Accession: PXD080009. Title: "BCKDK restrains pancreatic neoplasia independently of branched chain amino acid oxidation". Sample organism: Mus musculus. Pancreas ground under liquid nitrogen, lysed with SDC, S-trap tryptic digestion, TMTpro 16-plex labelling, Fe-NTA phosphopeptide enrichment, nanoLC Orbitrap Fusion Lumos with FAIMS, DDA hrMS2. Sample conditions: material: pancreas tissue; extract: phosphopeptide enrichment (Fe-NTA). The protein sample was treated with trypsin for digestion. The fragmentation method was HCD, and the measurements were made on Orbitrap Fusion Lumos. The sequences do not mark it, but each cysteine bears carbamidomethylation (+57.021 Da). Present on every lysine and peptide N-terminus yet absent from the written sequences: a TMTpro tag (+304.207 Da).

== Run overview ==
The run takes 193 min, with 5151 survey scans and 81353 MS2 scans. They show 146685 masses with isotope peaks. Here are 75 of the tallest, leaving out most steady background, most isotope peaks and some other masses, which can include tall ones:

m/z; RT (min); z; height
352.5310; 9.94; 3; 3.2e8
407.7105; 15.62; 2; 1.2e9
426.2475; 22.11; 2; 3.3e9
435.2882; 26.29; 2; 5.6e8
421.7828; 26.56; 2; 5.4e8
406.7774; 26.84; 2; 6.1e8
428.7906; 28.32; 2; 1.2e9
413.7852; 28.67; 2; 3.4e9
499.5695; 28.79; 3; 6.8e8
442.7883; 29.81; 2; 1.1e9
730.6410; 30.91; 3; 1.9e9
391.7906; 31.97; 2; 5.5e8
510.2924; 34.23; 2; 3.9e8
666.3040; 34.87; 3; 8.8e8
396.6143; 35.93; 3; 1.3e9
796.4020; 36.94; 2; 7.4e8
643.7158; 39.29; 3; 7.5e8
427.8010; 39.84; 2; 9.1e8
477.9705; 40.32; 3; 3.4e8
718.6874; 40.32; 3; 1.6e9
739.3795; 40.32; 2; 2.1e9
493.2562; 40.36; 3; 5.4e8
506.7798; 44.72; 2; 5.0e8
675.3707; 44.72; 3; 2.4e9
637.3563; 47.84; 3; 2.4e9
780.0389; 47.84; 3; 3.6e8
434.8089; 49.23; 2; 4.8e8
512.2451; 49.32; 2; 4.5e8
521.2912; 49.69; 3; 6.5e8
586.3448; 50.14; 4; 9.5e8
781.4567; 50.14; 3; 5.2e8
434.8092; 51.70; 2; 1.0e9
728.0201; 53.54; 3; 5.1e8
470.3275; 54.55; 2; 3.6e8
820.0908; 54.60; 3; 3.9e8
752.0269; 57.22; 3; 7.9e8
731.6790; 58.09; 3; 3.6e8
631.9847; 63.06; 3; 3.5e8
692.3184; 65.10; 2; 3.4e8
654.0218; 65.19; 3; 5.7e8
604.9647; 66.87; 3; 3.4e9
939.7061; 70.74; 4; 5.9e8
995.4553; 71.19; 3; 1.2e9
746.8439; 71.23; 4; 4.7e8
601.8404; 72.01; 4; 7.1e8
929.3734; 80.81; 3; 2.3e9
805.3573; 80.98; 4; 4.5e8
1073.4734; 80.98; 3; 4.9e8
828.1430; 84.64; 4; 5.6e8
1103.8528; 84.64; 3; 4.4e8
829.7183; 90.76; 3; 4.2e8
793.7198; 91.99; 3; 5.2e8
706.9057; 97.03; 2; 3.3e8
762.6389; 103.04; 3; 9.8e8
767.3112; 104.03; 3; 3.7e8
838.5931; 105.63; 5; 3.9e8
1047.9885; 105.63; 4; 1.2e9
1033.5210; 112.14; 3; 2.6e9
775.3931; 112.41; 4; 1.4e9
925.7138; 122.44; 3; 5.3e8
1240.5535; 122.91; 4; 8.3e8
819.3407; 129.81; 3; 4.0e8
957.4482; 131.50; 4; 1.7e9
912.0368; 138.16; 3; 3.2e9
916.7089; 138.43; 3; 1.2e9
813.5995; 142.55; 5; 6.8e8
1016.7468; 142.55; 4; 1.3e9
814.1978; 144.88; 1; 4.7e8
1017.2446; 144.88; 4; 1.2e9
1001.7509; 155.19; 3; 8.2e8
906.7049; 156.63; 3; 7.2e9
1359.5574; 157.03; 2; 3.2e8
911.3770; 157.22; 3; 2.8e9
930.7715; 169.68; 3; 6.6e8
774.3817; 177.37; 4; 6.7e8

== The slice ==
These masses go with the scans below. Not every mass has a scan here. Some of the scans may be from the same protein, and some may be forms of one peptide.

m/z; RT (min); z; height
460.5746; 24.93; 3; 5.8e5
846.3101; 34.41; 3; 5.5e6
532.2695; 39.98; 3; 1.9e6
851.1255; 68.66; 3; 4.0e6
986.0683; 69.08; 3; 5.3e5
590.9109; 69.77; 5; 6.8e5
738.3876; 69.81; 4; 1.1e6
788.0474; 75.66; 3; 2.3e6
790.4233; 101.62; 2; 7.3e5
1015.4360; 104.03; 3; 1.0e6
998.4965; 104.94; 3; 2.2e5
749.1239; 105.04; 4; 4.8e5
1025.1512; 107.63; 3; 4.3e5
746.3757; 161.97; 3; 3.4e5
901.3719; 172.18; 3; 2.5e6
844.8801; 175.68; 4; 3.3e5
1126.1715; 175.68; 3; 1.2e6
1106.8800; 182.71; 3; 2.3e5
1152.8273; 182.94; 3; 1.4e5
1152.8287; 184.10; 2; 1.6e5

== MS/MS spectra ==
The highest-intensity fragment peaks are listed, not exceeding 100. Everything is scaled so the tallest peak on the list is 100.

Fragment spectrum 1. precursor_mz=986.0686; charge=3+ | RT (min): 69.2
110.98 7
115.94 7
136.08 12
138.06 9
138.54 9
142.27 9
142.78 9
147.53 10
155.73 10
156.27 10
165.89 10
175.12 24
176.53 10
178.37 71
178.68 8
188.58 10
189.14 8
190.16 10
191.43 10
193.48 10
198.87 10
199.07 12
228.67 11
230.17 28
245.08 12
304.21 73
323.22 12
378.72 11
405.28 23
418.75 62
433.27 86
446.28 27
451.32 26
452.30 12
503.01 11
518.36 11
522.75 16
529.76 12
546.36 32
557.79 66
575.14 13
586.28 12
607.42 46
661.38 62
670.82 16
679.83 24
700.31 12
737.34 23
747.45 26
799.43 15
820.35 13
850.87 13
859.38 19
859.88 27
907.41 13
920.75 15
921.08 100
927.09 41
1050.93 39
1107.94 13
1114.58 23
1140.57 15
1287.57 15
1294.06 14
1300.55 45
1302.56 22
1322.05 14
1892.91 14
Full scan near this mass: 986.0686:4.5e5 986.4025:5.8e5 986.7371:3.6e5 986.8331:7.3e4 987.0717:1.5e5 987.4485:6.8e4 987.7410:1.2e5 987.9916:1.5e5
Peptide call: QIDS[+79.9663]S[+79.9663]EDEDDEDYDNDKR - firm, 99%
From: Chromodomain-helicase-DNA-binding protein 1 (Chd1, P40201)
Interpreted peaks: b1 433.27, y2++ 304.21, y6++ 557.79, y4++ 418.75, b3 661.38, y2 607.42, b2 546.36, y11++ isotope 859.88, y8++ 679.83, y1 175.12, a1 405.28, y9++ 737.34, y6 1114.58, y11++ 859.38, y8-H2O++ 670.82, y11-NH3++ 850.87, internal-ED 245.08, imm. Y 136.08, a2 518.36

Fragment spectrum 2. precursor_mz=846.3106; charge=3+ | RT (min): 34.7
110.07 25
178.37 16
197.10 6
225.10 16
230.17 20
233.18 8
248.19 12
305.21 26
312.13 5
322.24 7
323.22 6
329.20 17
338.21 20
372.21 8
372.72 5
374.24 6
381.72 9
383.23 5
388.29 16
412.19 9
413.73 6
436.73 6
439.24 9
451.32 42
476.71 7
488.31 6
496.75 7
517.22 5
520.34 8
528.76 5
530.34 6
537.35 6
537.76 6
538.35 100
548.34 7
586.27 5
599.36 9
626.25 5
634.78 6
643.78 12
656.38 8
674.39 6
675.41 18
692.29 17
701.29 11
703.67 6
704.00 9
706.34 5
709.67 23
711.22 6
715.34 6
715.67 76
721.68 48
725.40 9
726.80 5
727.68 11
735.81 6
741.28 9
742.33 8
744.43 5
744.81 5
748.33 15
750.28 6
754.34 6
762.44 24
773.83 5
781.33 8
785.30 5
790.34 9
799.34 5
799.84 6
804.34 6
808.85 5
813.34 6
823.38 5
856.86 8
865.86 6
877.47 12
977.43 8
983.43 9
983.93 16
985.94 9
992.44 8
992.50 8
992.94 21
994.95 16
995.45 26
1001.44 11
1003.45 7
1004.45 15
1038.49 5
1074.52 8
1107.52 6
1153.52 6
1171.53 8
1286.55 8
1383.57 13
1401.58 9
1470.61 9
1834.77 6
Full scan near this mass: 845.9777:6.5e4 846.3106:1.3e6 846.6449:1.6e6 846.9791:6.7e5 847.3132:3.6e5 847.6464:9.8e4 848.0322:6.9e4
Peptide call: S[+79.9663]RS[+79.9663]GS[+79.9663]ES[+79.9663]DDDDSHSK - speculative, 35%; else something else - fair, 65%
From: Pre-mRNA-processing factor 40 homolog A (Prpf40a, Q9R1C7), if the peptide is right
Interpreted peaks: y2 538.35, y1 451.32, cleaved tag 305.21, imm. H 110.07, y4 762.44, y3++ 338.21, y3 675.41, y3-H2O++ 329.20, y5 877.47, y4++ 381.72, y5++ 439.24, y6 992.50, y2-H2O 520.34, y6++ 496.75, b2-H3PO4 530.34, y7 1107.52, y4-H2O 744.43, y4-H2O++ 372.72, internal-SHS 312.13

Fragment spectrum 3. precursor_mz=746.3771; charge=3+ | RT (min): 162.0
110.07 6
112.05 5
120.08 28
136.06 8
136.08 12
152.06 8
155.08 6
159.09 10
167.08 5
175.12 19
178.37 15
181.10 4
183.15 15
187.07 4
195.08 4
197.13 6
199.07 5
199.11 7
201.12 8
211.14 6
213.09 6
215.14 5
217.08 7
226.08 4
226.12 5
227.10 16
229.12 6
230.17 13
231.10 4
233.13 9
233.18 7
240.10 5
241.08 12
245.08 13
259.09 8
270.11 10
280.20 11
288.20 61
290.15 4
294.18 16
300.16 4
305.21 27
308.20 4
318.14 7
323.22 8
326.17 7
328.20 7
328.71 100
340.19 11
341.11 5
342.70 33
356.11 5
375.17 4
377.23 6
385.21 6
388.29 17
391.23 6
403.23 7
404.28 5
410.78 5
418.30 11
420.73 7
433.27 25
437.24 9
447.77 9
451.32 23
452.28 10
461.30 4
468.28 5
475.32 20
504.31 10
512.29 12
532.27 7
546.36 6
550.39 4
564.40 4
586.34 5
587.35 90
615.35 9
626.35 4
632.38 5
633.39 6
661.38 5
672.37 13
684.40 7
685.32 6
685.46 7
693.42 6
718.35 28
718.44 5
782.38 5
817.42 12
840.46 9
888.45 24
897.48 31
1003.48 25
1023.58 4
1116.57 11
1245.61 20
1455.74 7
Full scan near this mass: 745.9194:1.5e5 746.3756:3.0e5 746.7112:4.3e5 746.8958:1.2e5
Peptide call: QAT[+79.9663]PPIELDAVWEDIR - firm, 99%
From: Pre-mRNA-processing factor 40 homolog A (Prpf40a, Q9R1C7)
Interpreted peaks: b3-H3PO4 587.35, y2 288.20, y5 718.35, cleaved tag 305.21, y8 1003.48, b1 433.27, y7 888.45, y10 1245.61, y1 175.12, y6 817.42, y9 1116.57, internal-PIE 340.19, imm. W 159.09, b2 504.31, internal-PPIE 437.24, b4-H3PO4 684.40, y3 403.23, y12 1455.74, y4 532.27, b3 685.32, b4 782.38, b7-H3PO4 1023.58, internal-PPI 308.20, internal-LDA 300.16

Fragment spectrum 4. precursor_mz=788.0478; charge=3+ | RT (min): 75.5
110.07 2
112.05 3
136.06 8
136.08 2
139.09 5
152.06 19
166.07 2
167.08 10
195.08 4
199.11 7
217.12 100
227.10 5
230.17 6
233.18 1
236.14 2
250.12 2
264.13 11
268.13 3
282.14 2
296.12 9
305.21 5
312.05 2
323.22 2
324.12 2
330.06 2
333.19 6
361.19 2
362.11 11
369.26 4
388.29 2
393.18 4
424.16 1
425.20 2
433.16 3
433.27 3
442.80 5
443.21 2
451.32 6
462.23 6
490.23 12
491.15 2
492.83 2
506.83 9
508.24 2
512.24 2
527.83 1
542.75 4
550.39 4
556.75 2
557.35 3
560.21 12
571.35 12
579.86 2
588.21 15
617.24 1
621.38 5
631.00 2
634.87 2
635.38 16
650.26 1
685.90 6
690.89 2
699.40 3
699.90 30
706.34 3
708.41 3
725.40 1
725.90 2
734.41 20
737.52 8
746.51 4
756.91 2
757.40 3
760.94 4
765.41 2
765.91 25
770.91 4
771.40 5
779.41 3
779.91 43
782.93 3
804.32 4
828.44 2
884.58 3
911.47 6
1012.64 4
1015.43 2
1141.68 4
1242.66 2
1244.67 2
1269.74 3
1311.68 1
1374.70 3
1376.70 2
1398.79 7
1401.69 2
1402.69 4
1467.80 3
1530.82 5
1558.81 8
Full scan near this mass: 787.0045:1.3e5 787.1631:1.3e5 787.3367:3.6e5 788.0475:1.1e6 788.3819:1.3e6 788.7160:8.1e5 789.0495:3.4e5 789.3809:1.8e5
Peptide call: KFQEQECPPS[+79.9663]PEPT - firm, 99%
From: Ras-related protein R-Ras2 (Rras2, P62071)
Interpreted peaks: y2 217.12, b7++ 779.91, b6++ 699.90, b5++ 635.38, internal-PPS[+79.9663]PE 588.21, b4++ 571.35, internal-PPS[+79.9663] 362.11, b3++ 506.83, b7 1558.81, b1 737.52, y2-H2O 199.11, b6 1398.79, b10-H3PO4++ 911.47, cleaved tag 305.21, a7 1530.82, internal-PE 227.10, b7-NH3++ 771.40, b2++ 442.80, b1++ 369.26, y7 804.32, b4 1141.68, b7-H2O++ 770.91, b3 1012.64, b5 1269.74, b2 884.58, y7-H3PO4 706.34, b8++ 828.44, b6-H2O++ 690.89, y4-H2O 425.20, internal-PS[+79.9663]PE 491.15, y5-H3PO4 512.24, y4 443.21

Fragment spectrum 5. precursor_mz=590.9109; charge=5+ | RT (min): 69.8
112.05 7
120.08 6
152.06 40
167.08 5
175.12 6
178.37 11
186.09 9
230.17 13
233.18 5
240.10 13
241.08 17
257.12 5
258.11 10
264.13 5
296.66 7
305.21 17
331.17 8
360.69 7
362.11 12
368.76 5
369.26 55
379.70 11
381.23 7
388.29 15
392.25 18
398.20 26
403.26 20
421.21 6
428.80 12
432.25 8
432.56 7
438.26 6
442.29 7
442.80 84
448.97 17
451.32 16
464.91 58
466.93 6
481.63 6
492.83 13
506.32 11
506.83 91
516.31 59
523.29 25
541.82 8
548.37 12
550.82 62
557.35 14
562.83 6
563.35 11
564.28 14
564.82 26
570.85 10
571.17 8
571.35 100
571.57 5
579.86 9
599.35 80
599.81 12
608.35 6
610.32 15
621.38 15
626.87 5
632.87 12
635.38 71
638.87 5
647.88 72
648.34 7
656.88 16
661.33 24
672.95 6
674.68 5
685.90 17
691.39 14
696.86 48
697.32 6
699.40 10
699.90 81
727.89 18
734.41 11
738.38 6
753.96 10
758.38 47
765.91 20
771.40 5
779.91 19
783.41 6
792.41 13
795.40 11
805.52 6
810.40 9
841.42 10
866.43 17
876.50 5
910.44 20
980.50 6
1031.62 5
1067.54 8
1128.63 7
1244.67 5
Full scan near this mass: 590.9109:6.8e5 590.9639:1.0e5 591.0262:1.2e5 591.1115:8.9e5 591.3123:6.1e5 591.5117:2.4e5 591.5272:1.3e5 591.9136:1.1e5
Against scan 4, the neutral mass is about 588.40 Da heavier. Recurring here: scan 4's b1++, b2++, b3++, b4++, b5++, b6++ and b7++. Shifted by that mass: that scan's y2 to 805.52 (y4 here), y4 to 1031.62 (y6 here).
Peptide call: KFQEQECPPS[+79.9663]PEPTRK - firm, 99%
From: Ras-related protein R-Ras2 (Rras2, P62071)
Interpreted peaks: b4++ 571.35, b3++ 506.83, b2++ 442.80, b6++ 699.90, y8-H3PO4++ 599.35, y9-H3PO4++ 647.88, b5++ 635.38, y7-H3PO4++ 550.82, y6++ 516.31, y9+++ 464.91, b1++ 369.26, y9++ 696.86, y4++ 403.26, b7++ 779.91, y10-H3PO4++ 727.89, cleaved tag 305.21, y1 451.32, b6-NH3++ 691.39, internal-QE-H2O 240.10, y11-H3PO4++ 792.41, internal-PPS[+79.9663] 362.11, y7++ 599.81, internal-QE 258.11, y8++ 648.34, y8+++ 432.56, imm. F 120.08, b4-NH3++ 562.83, y4 805.52, b5-NH3++ 626.87, b7-NH3++ 771.40, y6 1031.62

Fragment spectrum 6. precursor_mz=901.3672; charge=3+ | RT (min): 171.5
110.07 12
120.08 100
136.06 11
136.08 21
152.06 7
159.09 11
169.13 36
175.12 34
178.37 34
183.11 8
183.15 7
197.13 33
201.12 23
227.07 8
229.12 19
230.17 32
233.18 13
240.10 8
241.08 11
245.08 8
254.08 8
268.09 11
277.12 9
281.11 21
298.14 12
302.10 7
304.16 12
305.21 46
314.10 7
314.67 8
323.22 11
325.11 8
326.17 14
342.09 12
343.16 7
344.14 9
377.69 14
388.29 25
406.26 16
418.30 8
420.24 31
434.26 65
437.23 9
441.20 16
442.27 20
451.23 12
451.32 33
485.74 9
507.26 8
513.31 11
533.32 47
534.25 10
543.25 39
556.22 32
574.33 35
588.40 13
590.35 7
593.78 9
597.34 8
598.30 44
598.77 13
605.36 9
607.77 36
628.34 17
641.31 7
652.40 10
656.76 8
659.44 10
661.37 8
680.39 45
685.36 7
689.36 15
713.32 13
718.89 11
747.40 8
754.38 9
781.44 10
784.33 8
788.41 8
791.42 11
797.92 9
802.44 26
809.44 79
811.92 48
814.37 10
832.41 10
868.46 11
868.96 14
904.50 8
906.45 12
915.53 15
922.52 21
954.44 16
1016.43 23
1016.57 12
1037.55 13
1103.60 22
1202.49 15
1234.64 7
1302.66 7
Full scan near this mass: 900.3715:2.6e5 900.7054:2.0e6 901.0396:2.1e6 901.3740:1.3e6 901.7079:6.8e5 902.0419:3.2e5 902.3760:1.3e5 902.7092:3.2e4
Peptide call: DLFELDS[+79.9663]S[+79.9663]EGEDSTDFFER - good, 90%
From: NOC2 like nucleolar associated transcriptional repressor (Noc2l, J3QK52)
Interpreted peaks: imm. F 120.08, b4 809.44, b2 533.32, cleaved tag 305.21, b3 680.39, y4 598.30, y1 175.12, b1 420.24, y8 1016.43, b5 922.52, y10 1202.49, y5 713.32, b6 1037.55, y3 451.23, y2 304.16, b4-H2O 791.42, a4 781.44, y6 814.37, a3 652.40, b5-H2O 904.50, internal-GED 302.10

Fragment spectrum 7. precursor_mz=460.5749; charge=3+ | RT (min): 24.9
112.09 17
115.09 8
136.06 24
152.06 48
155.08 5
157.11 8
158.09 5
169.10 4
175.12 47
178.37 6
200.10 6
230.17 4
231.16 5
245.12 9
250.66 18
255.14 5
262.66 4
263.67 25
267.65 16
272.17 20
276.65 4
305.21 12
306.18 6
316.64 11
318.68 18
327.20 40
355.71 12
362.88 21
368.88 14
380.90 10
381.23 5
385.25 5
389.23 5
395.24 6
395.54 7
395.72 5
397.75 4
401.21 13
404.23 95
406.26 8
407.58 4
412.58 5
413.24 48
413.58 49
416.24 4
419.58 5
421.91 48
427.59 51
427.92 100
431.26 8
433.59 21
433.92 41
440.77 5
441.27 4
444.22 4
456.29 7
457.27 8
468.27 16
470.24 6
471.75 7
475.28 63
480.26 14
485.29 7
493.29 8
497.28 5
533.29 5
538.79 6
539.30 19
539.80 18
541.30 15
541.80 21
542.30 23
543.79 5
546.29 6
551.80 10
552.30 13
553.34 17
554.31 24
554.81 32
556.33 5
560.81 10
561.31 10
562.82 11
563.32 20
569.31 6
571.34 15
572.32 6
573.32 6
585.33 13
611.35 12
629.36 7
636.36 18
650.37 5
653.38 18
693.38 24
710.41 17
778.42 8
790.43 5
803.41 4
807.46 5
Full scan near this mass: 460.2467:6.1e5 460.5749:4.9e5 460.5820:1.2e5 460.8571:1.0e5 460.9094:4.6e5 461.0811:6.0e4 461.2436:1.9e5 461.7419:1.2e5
Peptide call: TS[+79.9663]PGPAGRPR - firm, 98%
From: NOC2 like nucleolar associated transcriptional repressor (Noc2l, J3QK52)
Interpreted peaks: precursor-H3PO4+++ 427.92, y8++ 404.23, b2-H3PO4 475.28, y1 175.12, y6++ 327.20, y7-NH3 693.38, y2 272.17, y5-NH3 539.30, y6-NH3++ 318.68, y6 653.38, y6-NH3 636.36, imm. R-NH3 112.09, y7 710.41, y4-NH3 468.27, cleaved tag 305.21, y7++ 355.71, y1-H2O 157.11, b1 406.26, y4 485.29, b4-H3PO4 629.36, y8-NH3++ 395.72, y1-NH3 158.09, y5 556.33, y2-NH3 255.14, y8 807.46, y8-NH3 790.43

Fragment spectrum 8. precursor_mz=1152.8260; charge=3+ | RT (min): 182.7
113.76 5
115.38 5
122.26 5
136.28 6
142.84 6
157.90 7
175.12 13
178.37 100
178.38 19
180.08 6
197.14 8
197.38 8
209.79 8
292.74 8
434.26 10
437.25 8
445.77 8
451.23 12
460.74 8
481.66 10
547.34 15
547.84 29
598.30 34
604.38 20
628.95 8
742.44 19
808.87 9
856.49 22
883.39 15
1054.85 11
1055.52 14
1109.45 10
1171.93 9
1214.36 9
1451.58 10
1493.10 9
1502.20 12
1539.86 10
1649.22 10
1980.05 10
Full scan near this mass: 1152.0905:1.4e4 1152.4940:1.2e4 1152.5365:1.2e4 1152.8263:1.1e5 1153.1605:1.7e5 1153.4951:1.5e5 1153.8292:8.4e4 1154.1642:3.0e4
Against scan 6, this peptide measures about 754.38 Da heavier. Shared peaks include that scan's y1, y3 and y4.
Peptide call: ELKDLFELDS[+79.9663]S[+79.9663]EGEDS[+79.9663]TDFFER - tentative, 55%; else ELKDLFELDS[+79.9663]S[+79.9663]EGEDST[+79.9663]DFFER - speculative, 25%; else something else - speculative, 20%
From: NOC2 like nucleolar associated transcriptional repressor (Noc2l, J3QK52)
Interpreted peaks (first sequence): y4 598.30, b4++ 547.84, b9++ 856.49, b5++ 604.38, b7++ 742.44, b2 547.34, y7-H3PO4 883.39, y1 175.12, y3 451.23, b1 434.26

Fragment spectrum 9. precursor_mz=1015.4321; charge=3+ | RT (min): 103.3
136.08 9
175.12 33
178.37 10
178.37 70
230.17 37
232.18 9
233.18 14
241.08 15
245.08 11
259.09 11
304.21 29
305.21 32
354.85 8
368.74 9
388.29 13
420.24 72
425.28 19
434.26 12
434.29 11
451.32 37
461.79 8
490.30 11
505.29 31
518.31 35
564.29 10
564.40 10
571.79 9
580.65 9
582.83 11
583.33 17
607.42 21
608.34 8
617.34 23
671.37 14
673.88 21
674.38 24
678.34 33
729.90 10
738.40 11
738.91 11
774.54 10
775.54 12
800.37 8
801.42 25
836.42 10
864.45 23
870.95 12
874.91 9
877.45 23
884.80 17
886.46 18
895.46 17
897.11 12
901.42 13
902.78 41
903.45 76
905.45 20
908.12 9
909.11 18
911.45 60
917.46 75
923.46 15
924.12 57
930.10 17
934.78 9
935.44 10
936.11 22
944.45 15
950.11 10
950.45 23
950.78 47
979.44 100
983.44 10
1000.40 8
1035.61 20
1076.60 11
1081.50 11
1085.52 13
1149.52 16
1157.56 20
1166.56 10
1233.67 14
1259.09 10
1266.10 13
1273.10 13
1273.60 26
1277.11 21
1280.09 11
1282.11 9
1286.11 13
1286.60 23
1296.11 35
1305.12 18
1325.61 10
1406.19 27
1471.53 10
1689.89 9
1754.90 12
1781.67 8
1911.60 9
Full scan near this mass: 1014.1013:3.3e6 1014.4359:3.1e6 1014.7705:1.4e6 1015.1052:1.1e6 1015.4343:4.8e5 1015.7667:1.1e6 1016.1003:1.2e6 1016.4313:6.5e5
Peptide call: DSGNWDTS[+79.9663]GS[+79.9663]ELS[+79.9663]EGELEKR - fair, 65%; else DSGNWDT[+79.9663]SGS[+79.9663]ELS[+79.9663]EGELEKR - speculative, 25%; else DSGNWDT[+79.9663]S[+79.9663]GSELS[+79.9663]EGELEKR - speculative, 5%
From: Pre-mRNA-processing factor 40 homolog A (Prpf40a, Q9R1C7)
Interpreted peaks (first sequence): b6 979.44, b1 420.24, y6++ 518.31, b4 678.34, y1 175.12, cleaved tag 305.21, y2++ 304.21, y9-H3PO4++ isotope 674.38, y8-H3PO4++ 617.34, y2 607.42, y9-H3PO4++ 673.88, y6 1035.61, y4++ 425.28, b8-H3PO4 1149.52, y8-H3PO4 1233.67, y10-H3PO4++ isotope 738.91, y10-H3PO4++ 738.40, y7++ 582.83, b3 564.29, y3++ 368.74

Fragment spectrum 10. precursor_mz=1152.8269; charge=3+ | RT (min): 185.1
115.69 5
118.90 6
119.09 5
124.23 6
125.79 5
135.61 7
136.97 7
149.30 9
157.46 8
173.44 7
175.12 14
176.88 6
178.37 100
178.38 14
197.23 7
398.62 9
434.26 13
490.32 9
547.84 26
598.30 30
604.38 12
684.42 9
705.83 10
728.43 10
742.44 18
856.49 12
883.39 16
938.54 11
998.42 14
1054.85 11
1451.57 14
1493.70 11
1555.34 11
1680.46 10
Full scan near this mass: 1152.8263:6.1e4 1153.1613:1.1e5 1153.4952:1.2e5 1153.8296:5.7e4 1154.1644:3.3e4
Peptide call: ELKDLFELDS[+79.9663]S[+79.9663]EGEDS[+79.9663]TDFFER - tentative, 55%; else ELKDLFELDS[+79.9663]S[+79.9663]EGEDST[+79.9663]DFFER - speculative, 30%; else something else - speculative, 15%
From: NOC2 like nucleolar associated transcriptional repressor (Noc2l, J3QK52)
Interpreted peaks (first sequence): y4 598.30, b4++ 547.84, b7++ 742.44, y7-H3PO4 883.39, y1 175.12, y8-H3PO4 998.42, b1 434.26, b9++ 856.49, b5++ 604.38, b3++ 490.32

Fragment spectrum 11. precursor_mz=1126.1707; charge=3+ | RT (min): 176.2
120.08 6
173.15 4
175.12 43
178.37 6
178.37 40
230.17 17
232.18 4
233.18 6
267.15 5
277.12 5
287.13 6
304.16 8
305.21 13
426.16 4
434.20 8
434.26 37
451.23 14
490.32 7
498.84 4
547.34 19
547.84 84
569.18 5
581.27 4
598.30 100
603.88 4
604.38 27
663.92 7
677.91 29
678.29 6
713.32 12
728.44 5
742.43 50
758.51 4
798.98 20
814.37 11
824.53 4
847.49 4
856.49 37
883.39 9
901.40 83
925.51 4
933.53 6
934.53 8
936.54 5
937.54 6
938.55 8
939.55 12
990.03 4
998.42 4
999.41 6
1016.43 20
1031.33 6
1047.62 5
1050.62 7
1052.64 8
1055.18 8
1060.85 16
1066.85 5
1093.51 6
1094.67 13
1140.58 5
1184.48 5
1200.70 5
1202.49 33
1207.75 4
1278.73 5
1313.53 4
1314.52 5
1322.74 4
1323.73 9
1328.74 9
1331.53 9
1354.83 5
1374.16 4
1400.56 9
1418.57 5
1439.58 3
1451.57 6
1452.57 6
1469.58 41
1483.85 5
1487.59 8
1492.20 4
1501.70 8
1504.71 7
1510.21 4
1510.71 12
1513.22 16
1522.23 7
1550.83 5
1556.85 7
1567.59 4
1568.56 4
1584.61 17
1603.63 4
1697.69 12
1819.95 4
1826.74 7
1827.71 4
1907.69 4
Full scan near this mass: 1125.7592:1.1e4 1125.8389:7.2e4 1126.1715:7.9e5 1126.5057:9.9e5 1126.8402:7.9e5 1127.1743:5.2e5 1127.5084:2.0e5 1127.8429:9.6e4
Relative to scan 6, this peptide measures about 674.41 Da heavier. Shared peaks include scan 6's y1, y2, y3, y4, y5, y6, y8 and y10. Moved by the same mass: scan 6's b1 to 1094.67 (b4 here), b2 to 1207.75 (b5 here), b3 to 1354.83 (b6 here), b4 to 1483.85 (b7 here).
Peptide call: ELKDLFELDS[+79.9663]S[+79.9663]EGEDSTDFFER - firm, 99%
From: NOC2 like nucleolar associated transcriptional repressor (Noc2l, J3QK52)
Interpreted peaks: y4 598.30, b4++ 547.84, y7 901.40, b7++ 742.43, y1 175.12, b9++ 856.49, b1 434.26, y10 1202.49, b6++ 677.91, b5++ 604.38, y8 1016.43, b8++ 798.98, b2 547.34, y3 451.23, b4 1094.67, cleaved tag 305.21, y5 713.32, y6 814.37, y7-H2O 883.39, y11 1331.53, y12-H3PO4 1400.56, y2 304.16, y3-NH3 434.20, b3++ 490.32, imm. F 120.08, precursor-H3PO4+++ 1093.51, y2-NH3 287.13, y8-NH3 999.41, y10-H2O 1184.48, internal-FE 277.12, b7 1483.85, y11-H2O isotope 1314.52, b6 1354.83, y8-H2O 998.42, b5 1207.75, y11-H2O 1313.53, b9-H2O++ 847.49, y4-NH3 581.27

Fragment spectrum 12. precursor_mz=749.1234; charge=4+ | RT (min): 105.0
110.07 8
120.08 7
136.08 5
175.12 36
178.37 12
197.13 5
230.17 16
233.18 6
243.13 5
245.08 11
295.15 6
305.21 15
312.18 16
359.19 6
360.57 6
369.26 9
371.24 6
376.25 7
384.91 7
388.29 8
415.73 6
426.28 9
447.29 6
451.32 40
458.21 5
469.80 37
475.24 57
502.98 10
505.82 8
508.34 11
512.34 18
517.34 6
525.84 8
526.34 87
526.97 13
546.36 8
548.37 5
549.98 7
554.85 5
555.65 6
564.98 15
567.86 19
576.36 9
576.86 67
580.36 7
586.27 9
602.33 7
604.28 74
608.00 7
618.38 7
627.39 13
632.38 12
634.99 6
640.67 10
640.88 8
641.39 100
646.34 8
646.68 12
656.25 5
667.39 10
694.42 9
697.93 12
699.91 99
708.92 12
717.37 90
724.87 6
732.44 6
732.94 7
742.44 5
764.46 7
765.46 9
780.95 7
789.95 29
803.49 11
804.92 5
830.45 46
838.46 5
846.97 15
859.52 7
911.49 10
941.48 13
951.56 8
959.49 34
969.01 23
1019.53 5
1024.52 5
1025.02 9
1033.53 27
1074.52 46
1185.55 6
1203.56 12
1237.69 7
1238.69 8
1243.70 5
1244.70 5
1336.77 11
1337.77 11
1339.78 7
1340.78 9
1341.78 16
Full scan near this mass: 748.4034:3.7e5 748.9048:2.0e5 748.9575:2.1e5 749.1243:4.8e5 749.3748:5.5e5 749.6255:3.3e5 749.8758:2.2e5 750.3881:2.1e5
Peptide call: KNSITEIS[+79.9663]DNEDELLEYHR - firm, 98%
From: Pleckstrin homology-like domain family B member 1 (Phldb1, Q6PDH0)
Interpreted peaks: b6++ 641.39, y5 717.37, b4++ 526.34, y4 604.28, b5++ 576.86, y3 475.24, y6 830.45, y8 1074.52, b3++ 469.80, y1 175.12, y7 959.49, b9-H3PO4++ 789.95, b13-H3PO4++ 1033.53, b12-H3PO4++ 969.01, b5-H2O++ 567.86, y2 312.18, b10-H3PO4++ 846.97, cleaved tag 305.21, y7-H2O 941.48, b7++ 697.93, y9 1203.56, b6-H2O++ 632.38, internal-ED 245.08, b11-H3PO4++ 911.49, b1++ 369.26, b2++ 426.28, y4-H2O 586.27, imm. H 110.07, b8-H3PO4++ isotope 732.94, y2-NH3 295.15, y5++ 359.19, y6++ 415.73, y9-H2O 1185.55, b4-H2O++ 517.34, b8-H3PO4++ 732.44, internal-EI 243.13, y3-NH3 458.21, imm. Y 136.08

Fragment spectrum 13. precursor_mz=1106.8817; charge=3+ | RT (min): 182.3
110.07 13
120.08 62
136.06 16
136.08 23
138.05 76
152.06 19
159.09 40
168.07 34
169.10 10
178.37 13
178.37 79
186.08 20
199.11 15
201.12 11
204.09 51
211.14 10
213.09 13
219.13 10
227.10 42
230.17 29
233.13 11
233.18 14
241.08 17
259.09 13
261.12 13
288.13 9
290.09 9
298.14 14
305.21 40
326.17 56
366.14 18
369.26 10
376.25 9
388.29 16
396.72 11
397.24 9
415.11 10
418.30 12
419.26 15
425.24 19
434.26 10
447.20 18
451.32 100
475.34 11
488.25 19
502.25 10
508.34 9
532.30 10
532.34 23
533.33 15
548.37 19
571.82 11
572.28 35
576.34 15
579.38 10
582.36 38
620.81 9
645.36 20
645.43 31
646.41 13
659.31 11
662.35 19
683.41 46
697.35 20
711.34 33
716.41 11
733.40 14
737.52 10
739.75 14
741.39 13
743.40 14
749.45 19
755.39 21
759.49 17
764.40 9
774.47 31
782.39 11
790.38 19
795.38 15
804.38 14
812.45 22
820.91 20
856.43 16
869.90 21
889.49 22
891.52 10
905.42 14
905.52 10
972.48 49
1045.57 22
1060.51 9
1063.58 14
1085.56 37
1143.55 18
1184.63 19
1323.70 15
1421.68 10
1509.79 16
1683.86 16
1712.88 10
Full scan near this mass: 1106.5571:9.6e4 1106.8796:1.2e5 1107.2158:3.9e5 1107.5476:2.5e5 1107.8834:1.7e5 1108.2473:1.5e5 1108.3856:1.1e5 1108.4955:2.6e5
Peptide call: RDS[+79.9663]FIGTPYWMAPEVVLCETMK - firm, 99%
From: Serine/threonine-protein kinase 10 (Stk10, O55098)
Interpreted peaks: y1 451.32, imm. F 120.08, internal-PEV 326.17, y5 972.48, y3 683.41, cleaved tag 305.21, imm. W 159.09, y2 582.36, y6 1085.56, b7-H2O++ 572.28, b9++ 711.34, imm. Y 136.08, y4 812.45, b11++ 869.90, b11-H3PO4++ 820.91, b3-H3PO4 645.36, y7 1184.63, internal-PEVV 425.24, b9-H3PO4++ 662.35, internal-PYW 447.20, b7-H2O 1143.55, y12++ 856.43, y10 1509.79, b2 576.34, b10-H2O++ 795.38, b9-H3PO4 1323.70, internal-APE 298.14, b12++ 905.42, b10++ 804.38, b7-H3PO4 1063.58, b4-H3PO4++ 396.72, b9 1421.68, b5++ 502.25, b5-H3PO4 905.52, b7-H3PO4++ 532.30, b8-H2O++ 620.81, b6 1060.51

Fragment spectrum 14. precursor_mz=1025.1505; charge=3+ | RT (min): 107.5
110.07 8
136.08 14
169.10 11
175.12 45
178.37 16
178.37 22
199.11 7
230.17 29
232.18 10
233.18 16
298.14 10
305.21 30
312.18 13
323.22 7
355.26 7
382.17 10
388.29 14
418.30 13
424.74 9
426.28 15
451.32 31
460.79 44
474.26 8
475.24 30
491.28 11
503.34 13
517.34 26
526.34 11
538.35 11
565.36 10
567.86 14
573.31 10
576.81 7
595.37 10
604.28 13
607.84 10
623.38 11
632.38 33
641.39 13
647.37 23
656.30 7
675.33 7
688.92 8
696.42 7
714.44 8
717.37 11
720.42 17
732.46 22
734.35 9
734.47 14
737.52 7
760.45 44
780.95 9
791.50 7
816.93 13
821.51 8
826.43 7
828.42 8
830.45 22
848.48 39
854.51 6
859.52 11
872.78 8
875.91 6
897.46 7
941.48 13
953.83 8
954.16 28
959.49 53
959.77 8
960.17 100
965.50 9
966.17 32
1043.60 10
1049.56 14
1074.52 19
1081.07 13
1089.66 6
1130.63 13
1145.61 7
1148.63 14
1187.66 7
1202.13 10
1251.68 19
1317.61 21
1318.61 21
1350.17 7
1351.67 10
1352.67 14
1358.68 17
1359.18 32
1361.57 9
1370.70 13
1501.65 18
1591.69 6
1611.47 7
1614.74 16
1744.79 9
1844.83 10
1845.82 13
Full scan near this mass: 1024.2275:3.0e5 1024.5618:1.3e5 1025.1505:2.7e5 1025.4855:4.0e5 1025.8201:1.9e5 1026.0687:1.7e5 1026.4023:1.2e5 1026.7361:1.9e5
Against scan 12, this peptide measures about 79.97 Da heavier. Recurring here: scan 12's y1, y2, y3, y4, y5, y6, y7 and y8.
Peptide call: KNS[+79.9663]ITEIS[+79.9663]DNEDELLEYHR - firm, 98%
From: Pleckstrin homology-like domain family B member 1 (Phldb1, Q6PDH0)
Interpreted peaks: y7 959.49, y1 175.12, b3-H3PO4++ 460.79, b6-H3PO4++ 632.38, y3 475.24, cleaved tag 305.21, b4-H3PO4++ 517.34, y6 830.45, y10 isotope 1318.61, y10 1317.61, y8 1074.52, y12-H3PO4 1501.65, y13-H3PO4 1614.74, b2++ 426.28, b5-H3PO4++ 567.86, imm. Y 136.08, y4 604.28, y2 312.18, y15-H3PO4 isotope 1845.82, y7-H2O 941.48, y5 717.37, y15-H3PO4 1844.83, b5-H2O++ 607.84, imm. H 110.07, b7-H3PO4++ 688.92, b1 737.52

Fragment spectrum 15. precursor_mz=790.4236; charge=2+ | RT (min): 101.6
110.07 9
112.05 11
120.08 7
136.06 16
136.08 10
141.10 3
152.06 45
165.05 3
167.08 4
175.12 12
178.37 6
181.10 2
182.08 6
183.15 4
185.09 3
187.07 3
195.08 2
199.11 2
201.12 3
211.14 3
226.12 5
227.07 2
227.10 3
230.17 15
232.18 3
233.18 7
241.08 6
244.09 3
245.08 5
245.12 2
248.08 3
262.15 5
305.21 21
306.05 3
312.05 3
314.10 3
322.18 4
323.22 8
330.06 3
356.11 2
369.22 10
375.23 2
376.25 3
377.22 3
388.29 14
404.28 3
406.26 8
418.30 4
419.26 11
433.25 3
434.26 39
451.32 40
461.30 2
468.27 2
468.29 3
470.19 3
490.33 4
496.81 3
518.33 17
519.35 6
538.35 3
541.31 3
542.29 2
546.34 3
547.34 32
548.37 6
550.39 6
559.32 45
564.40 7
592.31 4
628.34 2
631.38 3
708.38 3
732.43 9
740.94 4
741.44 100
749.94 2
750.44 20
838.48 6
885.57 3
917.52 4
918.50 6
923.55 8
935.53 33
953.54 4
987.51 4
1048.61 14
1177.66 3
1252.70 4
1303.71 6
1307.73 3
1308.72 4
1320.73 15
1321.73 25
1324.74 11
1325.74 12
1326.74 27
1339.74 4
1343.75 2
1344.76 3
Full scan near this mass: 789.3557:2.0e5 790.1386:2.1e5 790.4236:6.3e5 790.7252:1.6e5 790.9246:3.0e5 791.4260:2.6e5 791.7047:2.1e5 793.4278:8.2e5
Peptide call: ELPPLS[+79.9663]PSLSR - firm, 99%
From: Pleckstrin homology-like domain family B member 1 (Phldb1, Q6PDH0)
Interpreted peaks: y5 559.32, b1 434.26, y9-H3PO4 935.53, b2 547.34, cleaved tag 305.21, y10-H3PO4 1048.61, y1 175.12, a1 406.26, b6-H3PO4 923.55, y8-H3PO4 838.48, a2 519.35, y2 262.15, y5-H2O 541.31, y9-H3PO4++ 468.27, y2-NH3 245.12, y6-H3PO4 628.34, y5-NH3 542.29, y3 375.23

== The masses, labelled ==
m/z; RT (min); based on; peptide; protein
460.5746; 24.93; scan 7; TS[+79.9663]PGPAGRPR; Noc2l
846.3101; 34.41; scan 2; S[+79.9663]RS[+79.9663]GS[+79.9663]ES[+79.9663]DDDDSHSK (only a guess); Prpf40a, if the peptide is right
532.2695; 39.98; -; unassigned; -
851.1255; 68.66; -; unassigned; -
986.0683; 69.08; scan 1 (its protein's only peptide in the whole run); QIDS[+79.9663]S[+79.9663]EDEDDEDYDNDKR; Chd1 (rests on one peptide)
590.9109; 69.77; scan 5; KFQEQECPPS[+79.9663]PEPTRK; Rras2
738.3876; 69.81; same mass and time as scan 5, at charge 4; KFQEQECPPS[+79.9663]PEPTRK; Rras2
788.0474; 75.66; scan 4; KFQEQECPPS[+79.9663]PEPT; Rras2
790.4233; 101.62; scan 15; ELPPLS[+79.9663]PSLSR; Phldb1
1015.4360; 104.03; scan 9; DSGNWDTS[+79.9663]GS[+79.9663]ELS[+79.9663]EGELEKR (site uncertain); Prpf40a
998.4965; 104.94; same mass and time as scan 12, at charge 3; KNSITEIS[+79.9663]DNEDELLEYHR; Phldb1
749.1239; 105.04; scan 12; KNSITEIS[+79.9663]DNEDELLEYHR; Phldb1
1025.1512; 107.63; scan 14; KNS[+79.9663]ITEIS[+79.9663]DNEDELLEYHR; Phldb1
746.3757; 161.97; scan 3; QAT[+79.9663]PPIELDAVWEDIR; Prpf40a
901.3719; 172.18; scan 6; DLFELDS[+79.9663]S[+79.9663]EGEDSTDFFER; Noc2l
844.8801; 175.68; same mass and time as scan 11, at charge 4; ELKDLFELDS[+79.9663]S[+79.9663]EGEDSTDFFER; Noc2l
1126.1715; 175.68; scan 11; ELKDLFELDS[+79.9663]S[+79.9663]EGEDSTDFFER; Noc2l
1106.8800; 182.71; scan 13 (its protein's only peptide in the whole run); RDS[+79.9663]FIGTPYWMAPEVVLCETMK; Stk10 (rests on one peptide)
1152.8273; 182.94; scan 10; ELKDLFELDS[+79.9663]S[+79.9663]EGEDS[+79.9663]TDFFER (site uncertain); Noc2l
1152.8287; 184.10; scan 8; ELKDLFELDS[+79.9663]S[+79.9663]EGEDS[+79.9663]TDFFER (site uncertain); Noc2l

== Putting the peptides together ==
- Scans 3 and 9: 2 peptides of Pre-mRNA-processing factor 40 homolog A (Prpf40a, Q9R1C7). These scans cover residues 752-767 and 922-941 of its 953 residues. Scan 2 may belong here too.
- Scans 4 and 5: 2 peptides of Ras-related protein R-Ras2 (Rras2, P62071). These scans cover residues 177-192 of its 204 residues.
- Scans 6, 7, 8, 10 and 11: 3 peptides of NOC2 like nucleolar associated transcriptional repressor (Noc2l, J3QK52). These scans cover residues 59-68 and 667-688 of its 750 residues.
- Scans 12, 14 and 15: 2 peptides of Pleckstrin homology-like domain family B member 1 (Phldb1, Q6PDH0). These scans cover residues 458-468 and 578-596 of its 1371 residues.